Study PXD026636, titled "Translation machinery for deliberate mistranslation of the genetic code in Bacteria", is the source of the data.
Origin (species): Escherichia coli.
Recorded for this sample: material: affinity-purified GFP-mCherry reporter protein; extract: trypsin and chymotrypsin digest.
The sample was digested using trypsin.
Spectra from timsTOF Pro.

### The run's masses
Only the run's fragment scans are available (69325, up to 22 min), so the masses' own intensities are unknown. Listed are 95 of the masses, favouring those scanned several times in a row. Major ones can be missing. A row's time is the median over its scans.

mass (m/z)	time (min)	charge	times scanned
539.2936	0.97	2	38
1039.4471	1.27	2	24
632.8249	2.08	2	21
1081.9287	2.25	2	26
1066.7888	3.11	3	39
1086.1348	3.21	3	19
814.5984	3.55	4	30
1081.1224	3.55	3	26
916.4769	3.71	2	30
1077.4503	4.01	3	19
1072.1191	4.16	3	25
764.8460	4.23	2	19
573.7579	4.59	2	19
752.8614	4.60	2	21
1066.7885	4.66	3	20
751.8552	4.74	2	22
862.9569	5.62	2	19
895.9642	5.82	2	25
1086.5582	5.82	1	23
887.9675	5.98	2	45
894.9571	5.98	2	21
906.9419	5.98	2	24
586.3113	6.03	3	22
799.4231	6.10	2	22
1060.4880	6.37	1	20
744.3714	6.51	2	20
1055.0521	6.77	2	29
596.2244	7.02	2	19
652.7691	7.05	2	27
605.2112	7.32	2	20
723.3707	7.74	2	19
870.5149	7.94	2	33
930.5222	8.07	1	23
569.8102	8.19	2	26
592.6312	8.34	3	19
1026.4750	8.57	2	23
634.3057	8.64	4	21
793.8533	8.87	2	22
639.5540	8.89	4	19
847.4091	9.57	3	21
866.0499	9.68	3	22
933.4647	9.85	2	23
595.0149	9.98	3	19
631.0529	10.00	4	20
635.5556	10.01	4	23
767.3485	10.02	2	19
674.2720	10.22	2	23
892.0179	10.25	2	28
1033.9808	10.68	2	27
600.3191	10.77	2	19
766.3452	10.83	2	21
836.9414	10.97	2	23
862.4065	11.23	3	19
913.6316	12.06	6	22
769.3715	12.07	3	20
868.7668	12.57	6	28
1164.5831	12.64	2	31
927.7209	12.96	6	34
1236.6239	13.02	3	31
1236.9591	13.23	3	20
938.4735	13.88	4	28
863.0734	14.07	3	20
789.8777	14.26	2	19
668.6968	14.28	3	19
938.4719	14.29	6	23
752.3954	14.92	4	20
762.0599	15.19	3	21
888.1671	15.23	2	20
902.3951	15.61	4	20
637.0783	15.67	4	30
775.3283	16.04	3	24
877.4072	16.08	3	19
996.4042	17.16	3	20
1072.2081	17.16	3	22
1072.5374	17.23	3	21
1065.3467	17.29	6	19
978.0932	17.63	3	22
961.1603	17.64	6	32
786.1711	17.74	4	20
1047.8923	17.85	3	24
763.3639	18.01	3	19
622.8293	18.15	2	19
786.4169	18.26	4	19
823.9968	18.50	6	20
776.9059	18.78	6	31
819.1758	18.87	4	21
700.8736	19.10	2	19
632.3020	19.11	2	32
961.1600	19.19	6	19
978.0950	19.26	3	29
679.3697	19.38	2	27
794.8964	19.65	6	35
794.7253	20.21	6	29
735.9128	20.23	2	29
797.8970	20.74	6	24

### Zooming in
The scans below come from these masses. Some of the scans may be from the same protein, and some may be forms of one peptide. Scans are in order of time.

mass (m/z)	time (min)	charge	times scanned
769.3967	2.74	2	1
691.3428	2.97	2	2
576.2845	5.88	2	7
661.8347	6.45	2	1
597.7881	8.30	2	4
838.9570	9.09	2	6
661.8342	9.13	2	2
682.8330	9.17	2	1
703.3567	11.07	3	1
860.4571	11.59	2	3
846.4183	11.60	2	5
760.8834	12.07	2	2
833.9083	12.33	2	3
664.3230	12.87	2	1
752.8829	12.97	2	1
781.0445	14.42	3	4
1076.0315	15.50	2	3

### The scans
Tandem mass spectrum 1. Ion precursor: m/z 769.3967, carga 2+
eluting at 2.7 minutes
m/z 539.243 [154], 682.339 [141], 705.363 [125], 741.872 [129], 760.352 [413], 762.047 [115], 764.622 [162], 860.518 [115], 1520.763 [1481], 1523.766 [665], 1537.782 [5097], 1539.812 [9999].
Proposed sequence: QGQELYKEMQKR
How sure: 60%
Could also be: anything else (prob. 40%)
From: L-arabinose-binding periplasmic protein (araF, P02924), if the peptide is right
Fragment assignments: 705.363 y11^2+; 682.339 b11^2+; 539.243 b5-NH3; 1537.782 p

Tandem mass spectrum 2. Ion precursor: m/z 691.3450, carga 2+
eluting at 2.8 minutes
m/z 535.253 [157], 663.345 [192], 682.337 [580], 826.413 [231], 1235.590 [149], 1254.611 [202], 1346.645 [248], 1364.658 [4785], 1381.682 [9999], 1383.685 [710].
Proposed sequence: QGQELYKEMQK
How sure: 90%
From: L-arabinose-binding periplasmic protein (araF, P02924)
Fragment assignments: 535.253 y4; 663.345 y5; 826.413 y6; 1235.590 b10; 682.337 p-H2O^2+; 1381.682 p

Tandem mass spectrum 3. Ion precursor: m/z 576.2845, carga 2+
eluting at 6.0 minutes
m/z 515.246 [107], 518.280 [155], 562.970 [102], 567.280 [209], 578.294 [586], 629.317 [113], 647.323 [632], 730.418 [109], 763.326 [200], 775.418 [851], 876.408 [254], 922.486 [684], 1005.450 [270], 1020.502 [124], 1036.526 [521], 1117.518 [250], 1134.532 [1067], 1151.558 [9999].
Proposed sequence: DNFKEELEK
How sure: 99%
From: L-arabinose-binding periplasmic protein (araF, P02924)
Fragment assignments: 518.280 y4; 647.323 y5; 775.418 y6; 922.486 y7; 1036.526 y8; 763.326 b6; 876.408 b7; 1005.450 b8; 629.317 y5-H2O; 567.280 p-H2O^2+; 1151.558 p

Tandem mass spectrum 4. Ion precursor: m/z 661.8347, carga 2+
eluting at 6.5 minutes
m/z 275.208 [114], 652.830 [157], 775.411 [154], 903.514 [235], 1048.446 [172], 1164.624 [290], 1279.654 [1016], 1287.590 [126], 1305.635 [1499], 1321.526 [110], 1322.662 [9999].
Proposed sequence: [+43.0058]-DNFKEELEKK
How sure: 35%
Could also be: anything else (prob. 65%)
From: L-arabinose-binding periplasmic protein (araF, P02924), if the peptide is right
Fragment assignments: 275.208 y2; 775.411 y6; 903.514 y7; 1164.624 y9; 1048.446 b8; 652.830 p-H2O^2+; 1322.662 p

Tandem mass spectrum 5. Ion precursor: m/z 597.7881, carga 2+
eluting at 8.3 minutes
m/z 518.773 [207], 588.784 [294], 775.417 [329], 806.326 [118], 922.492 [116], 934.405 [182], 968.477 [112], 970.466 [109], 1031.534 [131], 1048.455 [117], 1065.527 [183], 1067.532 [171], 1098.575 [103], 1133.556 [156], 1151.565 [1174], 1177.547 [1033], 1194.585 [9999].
Proposed sequence: [+43.0058]-DNFKEELEK
How sure: 30%
Could also be: anything else (prob. 70%)
From: L-arabinose-binding periplasmic protein (araF, P02924), if the peptide is right
Fragment assignments: 775.417 y6; 922.492 y7; 518.773 y8^2+; 806.326 b6; 1048.455 b8; 588.784 p-H2O^2+

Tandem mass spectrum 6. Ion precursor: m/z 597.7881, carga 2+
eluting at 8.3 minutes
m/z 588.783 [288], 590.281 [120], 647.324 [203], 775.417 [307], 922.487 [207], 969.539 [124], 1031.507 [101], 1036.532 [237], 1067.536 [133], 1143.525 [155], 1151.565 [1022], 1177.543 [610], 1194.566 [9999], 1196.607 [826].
Proposed sequence: [+43.0058]-DNFKEELEK
How sure: 35%
Could also be: anything else (prob. 65%)
From: L-arabinose-binding periplasmic protein (araF, P02924), if the peptide is right
Fragment assignments: 647.324 y5; 775.417 y6; 922.487 y7; 1036.532 y8; 588.783 p-H2O^2+; 1194.566 p

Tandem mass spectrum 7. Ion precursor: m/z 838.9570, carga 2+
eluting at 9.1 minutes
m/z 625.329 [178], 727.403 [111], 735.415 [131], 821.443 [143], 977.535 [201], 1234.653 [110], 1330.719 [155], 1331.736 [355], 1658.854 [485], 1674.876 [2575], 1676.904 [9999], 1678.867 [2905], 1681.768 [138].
Proposed sequence: AAGFPEKQIYQVPTK
How sure: 60%
Could also be: anything else (prob. 40%)
From: L-arabinose-binding periplasmic protein (araF, P02924), if the peptide is right
Fragment assignments: 735.415 y6; 1330.719 y11; 1676.904 p

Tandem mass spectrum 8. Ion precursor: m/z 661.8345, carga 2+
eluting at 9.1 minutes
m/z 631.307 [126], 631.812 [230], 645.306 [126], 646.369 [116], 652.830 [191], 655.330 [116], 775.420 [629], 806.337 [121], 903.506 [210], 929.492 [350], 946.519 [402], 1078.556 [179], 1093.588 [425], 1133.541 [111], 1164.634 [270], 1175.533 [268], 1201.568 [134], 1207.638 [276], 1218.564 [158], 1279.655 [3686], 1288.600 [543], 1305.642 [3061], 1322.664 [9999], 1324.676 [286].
Proposed sequence: DNFK[+43.0058]EELEKK
How sure: 40%
Could also be: anything else (prob. 60%)
From: L-arabinose-binding periplasmic protein (araF, P02924), if the peptide is right
Fragment assignments: 646.369 y5; 775.420 y6; 946.519 y7; 1093.588 y8; 1207.638 y9; 806.337 b6; 929.492 y7-NH3; 652.830 p-H2O^2+; 1322.664 p

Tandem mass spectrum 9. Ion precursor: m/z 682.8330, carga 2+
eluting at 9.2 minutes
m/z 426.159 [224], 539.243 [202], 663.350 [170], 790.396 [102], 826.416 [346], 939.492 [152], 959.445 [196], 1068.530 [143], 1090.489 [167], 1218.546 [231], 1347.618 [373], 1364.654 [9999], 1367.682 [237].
Relative to scan 2, this peptide measures about 17.02 Da lighter. Recurring here: scan 2's y5 and y6. Shifted by that mass: scan 2's b10 to 1218.546.
Proposed sequence: [-17.0265]-QGQELYKEMQK
How sure: 90%
From: L-arabinose-binding periplasmic protein (araF, P02924)
Fragment assignments: 663.350 y5; 826.416 y6; 939.492 y7; 1068.530 y8; 426.159 b4; 539.243 b5; 959.445 b8; 1090.489 b9; 1218.546 b10; 1364.654 p

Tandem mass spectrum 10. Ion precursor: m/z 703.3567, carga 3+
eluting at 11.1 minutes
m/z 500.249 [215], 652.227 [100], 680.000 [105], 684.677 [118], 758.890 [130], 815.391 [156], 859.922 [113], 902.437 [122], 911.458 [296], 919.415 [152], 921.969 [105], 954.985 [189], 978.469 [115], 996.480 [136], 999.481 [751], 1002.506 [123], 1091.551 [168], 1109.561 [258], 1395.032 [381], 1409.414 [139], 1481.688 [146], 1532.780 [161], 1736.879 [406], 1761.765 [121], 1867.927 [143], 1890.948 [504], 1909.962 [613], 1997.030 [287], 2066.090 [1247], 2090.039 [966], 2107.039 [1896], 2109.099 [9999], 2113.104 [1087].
Proposed sequence: AQATGFYGSLLPSPDVHGYK
How sure: 90%
From: L-arabinose-binding periplasmic protein (araF, P02924)
Fragment assignments: 902.437 y8; 999.481 y9; 500.249 y9^2+; 1532.780 y14; 1736.879 y16; 954.985 y18^2+; 996.480 b10; 1109.561 b11; 859.922 y16-H2O^2+; 1890.948 y18-H2O; 978.469 b10-H2O; 1091.551 b11-H2O

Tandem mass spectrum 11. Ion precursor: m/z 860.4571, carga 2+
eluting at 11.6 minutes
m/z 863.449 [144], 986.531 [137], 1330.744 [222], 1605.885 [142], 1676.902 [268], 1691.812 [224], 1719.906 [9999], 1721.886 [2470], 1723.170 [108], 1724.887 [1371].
Proposed sequence: [+43.0058]-AAGFPEKQIYQVPTK
How sure: 35%
Could also be: anything else (prob. 65%)
From: L-arabinose-binding periplasmic protein (araF, P02924), if the peptide is right
Fragment assignments: 1330.744 y11; 1605.885 y14; 1719.906 p

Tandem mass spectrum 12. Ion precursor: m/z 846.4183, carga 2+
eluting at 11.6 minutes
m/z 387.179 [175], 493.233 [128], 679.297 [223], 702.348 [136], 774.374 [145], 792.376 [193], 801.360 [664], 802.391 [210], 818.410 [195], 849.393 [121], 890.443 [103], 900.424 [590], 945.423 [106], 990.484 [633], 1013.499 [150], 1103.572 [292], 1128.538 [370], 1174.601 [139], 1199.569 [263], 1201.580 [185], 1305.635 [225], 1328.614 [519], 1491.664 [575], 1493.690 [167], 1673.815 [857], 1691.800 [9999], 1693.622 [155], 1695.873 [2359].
Proposed sequence: ESAVMAITANELDTAR
How sure: 90%
From: L-arabinose-binding periplasmic protein (araF, P02924)
Fragment assignments: 818.410 y7; 990.484 y9; 1103.572 y10; 1174.601 y11; 1305.635 y12; 702.348 b7; 801.360 y7-NH3; 1328.614 b13-NH3

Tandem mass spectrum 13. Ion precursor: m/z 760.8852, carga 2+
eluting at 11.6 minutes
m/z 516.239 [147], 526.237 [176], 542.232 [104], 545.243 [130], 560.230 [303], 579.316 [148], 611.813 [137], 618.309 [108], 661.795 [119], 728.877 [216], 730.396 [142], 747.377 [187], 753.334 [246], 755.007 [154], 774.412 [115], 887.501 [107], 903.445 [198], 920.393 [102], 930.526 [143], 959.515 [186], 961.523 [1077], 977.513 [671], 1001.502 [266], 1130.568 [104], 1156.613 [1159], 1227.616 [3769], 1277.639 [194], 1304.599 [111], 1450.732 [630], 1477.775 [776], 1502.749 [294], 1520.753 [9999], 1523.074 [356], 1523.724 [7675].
Proposed sequence: unassigned

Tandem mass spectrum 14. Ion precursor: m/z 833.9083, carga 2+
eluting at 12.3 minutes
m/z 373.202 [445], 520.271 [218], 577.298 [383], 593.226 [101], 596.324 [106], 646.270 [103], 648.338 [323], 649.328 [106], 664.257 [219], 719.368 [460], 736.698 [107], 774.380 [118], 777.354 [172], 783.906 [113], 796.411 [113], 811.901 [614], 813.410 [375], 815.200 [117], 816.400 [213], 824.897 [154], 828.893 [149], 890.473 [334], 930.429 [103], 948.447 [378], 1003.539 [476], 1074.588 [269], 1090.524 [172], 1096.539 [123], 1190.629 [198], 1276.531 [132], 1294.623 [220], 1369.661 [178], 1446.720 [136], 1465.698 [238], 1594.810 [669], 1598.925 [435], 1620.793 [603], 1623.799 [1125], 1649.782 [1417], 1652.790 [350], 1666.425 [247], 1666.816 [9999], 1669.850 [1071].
Proposed sequence: TTGSMDALK[+43.0058]AAGFPEK
How sure: 90%
From: L-arabinose-binding periplasmic protein (araF, P02924)
Fragment assignments: 373.202 y3; 520.271 y4; 577.298 y5; 648.338 y6; 719.368 y7; 890.473 y8; 1003.539 y9; 1074.588 y10; 593.226 b6; 664.257 b7; 777.354 b8; 948.447 b9; 1090.524 b11; 1294.623 b13; 1446.720 y14-H2O; 774.380 y15-H2O^2+; 930.429 b9-H2O; 824.897 p-H2O^2+; 1666.816 p

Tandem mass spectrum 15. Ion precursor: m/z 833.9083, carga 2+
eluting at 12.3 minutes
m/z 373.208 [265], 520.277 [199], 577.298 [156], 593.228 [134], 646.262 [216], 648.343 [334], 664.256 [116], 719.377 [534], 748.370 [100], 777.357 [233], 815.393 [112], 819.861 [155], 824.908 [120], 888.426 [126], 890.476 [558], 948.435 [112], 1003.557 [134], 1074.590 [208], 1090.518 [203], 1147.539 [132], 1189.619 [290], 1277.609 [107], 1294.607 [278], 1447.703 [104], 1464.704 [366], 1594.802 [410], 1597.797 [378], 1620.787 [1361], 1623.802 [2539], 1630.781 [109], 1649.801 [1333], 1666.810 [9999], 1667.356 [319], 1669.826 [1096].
The same precursor as scan 14 and at about the same time. Recurring here: scan 14's y3, y4, y5, y6, y7, y8, y9 and y10.
Proposed sequence: TTGSMDALK[+43.0058]AAGFPEK
How sure: 90%
From: L-arabinose-binding periplasmic protein (araF, P02924)
Fragment assignments: 373.208 y3; 520.277 y4; 577.298 y5; 648.343 y6; 719.377 y7; 890.476 y8; 1003.557 y9; 1074.590 y10; 1189.619 y11; 1464.704 y14; 593.228 b6; 664.256 b7; 777.357 b8; 948.435 b9; 1090.518 b11; 1147.539 b12; 1294.607 b13; 1447.703 y14-NH3; 646.262 b7-H2O; 824.908 p-H2O^2+; 1666.810 p

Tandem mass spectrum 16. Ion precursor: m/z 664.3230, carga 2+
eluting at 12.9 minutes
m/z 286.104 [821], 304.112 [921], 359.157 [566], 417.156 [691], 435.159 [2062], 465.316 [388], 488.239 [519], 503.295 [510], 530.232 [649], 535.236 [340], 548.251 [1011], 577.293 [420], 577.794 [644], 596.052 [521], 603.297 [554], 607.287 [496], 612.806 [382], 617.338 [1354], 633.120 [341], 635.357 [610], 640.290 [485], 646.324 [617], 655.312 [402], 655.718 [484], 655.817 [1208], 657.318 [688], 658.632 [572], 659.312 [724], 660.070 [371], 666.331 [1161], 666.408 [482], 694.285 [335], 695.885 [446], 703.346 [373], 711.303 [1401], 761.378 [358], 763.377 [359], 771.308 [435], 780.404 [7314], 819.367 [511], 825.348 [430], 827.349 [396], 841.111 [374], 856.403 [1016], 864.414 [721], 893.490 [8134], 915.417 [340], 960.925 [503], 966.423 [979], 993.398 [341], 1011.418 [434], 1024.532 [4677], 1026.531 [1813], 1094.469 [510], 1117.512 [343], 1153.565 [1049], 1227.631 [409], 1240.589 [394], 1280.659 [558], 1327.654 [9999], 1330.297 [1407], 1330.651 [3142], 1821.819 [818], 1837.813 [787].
Proposed sequence: SSEMLYNWVAK
How sure: 99%
From: L-arabinose-binding periplasmic protein (araF, P02924)
Fragment assignments: 503.295 y4; 617.338 y5; 780.404 y6; 893.490 y7; 1024.532 y8; 1153.565 y9; 577.293 y9^2+; 1240.589 y10; 304.112 b3; 435.159 b4; 711.303 b6; 825.348 b7; 1011.418 b8; 763.377 y6-NH3; 286.104 b3-H2O; 530.232 b5-H2O; 993.398 b8-H2O; 655.312 p-H2O^2+; 655.817 p-NH3^2+

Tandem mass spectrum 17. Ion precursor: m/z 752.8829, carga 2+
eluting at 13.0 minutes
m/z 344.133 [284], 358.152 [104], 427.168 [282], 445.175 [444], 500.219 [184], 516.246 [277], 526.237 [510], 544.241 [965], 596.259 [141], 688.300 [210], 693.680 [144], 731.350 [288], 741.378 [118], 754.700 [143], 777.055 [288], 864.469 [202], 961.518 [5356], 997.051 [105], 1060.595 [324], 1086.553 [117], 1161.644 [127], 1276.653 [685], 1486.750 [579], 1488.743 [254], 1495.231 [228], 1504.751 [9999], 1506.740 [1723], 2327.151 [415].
Proposed sequence: PMDTVPLVMMAATK
How sure: 90%
From: L-arabinose-binding periplasmic protein (araF, P02924)
Fragment assignments: 864.469 y8; 961.518 y9; 1060.595 y10; 1161.644 y11; 1276.653 y12; 344.133 b3; 445.175 b4; 544.241 b5; 427.168 b4-H2O; 526.237 b5-H2O; 516.246 a5; 1504.751 p

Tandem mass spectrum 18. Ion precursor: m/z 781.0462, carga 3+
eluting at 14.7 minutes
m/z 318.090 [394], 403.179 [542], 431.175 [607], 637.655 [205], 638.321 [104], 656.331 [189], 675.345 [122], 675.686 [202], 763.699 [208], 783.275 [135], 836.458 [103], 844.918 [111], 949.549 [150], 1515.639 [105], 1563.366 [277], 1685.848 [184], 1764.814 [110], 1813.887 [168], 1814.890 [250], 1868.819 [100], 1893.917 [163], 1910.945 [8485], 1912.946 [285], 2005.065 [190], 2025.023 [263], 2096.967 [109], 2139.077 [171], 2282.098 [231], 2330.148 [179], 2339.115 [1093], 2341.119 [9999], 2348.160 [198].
Proposed sequence: SN[+0.9840]DIPGAFDAANSMLVQHPEVK
How sure: 85%
Could also be: anything else (prob. 15%)
From: L-arabinose-binding periplasmic protein (araF, P02924)
Fragment assignments: 836.458 y7; 949.549 y8; 1685.848 y15; 1813.887 y17; 1910.945 y18; 675.345 y19^3+; 2139.077 y20; 318.090 b3; 431.175 b4; 1893.917 y18-NH3; 403.179 a4; 2341.119 p; 1814.890 y17 iso1

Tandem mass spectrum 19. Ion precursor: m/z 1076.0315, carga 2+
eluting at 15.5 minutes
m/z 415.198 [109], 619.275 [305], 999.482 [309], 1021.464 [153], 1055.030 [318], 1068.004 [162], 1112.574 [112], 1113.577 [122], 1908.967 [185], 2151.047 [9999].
Proposed sequence: [+43.0058]-AQATGFYGSLLPSPDVHGYK
How sure: 40%
Could also be: anything else (prob. 60%)
From: L-arabinose-binding periplasmic protein (araF, P02924), if the peptide is right
Fragment assignments: 999.482 y9; 1112.574 y10; 1908.967 y18; 415.198 b4; 619.275 b6; 1021.464 b10-H2O; 2151.047 p; 1113.577 y10 iso1

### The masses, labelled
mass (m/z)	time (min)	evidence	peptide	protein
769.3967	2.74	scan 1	QGQELYKEMQKR (uncertain)	araF, if the peptide is right
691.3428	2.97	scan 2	QGQELYKEMQK	araF
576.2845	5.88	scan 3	DNFKEELEK	araF
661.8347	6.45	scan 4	[+43.0058]-DNFKEELEKK (only a guess)	araF, if the peptide is right
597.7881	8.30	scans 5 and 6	[+43.0058]-DNFKEELEK (only a guess)	araF, if the peptide is right
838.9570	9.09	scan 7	AAGFPEKQIYQVPTK (uncertain)	araF, if the peptide is right
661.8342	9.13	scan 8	DNFK[+43.0058]EELEKK (only a guess)	araF, if the peptide is right
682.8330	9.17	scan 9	[-17.0265]-QGQELYKEMQK	araF
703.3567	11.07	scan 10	AQATGFYGSLLPSPDVHGYK	araF
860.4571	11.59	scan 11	[+43.0058]-AAGFPEKQIYQVPTK (only a guess)	araF, if the peptide is right
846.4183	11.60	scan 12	ESAVMAITANELDTAR	araF
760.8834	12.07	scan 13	no label	-
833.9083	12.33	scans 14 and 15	TTGSMDALK[+43.0058]AAGFPEK	araF
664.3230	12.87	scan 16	SSEMLYNWVAK	araF
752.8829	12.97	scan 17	PMDTVPLVMMAATK	araF
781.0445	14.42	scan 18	SN[+0.9840]DIPGAFDAANSMLVQHPEVK	araF
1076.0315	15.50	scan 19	[+43.0058]-AQATGFYGSLLPSPDVHGYK (only a guess)	araF, if the peptide is right

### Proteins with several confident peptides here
- Scans 2, 3, 9, 10, 12, 14, 15, 16, 17 and 18: 8 peptides of L-arabinose-binding periplasmic protein (araF, P02924). These scans cover residues 122-135, 140-150, 157-172, 175-190, 199-220, 266-296 and 315-323 of its 329 residues. Scans 1, 4, 5, 6, 7, 8, 11 and 19 may belong here too.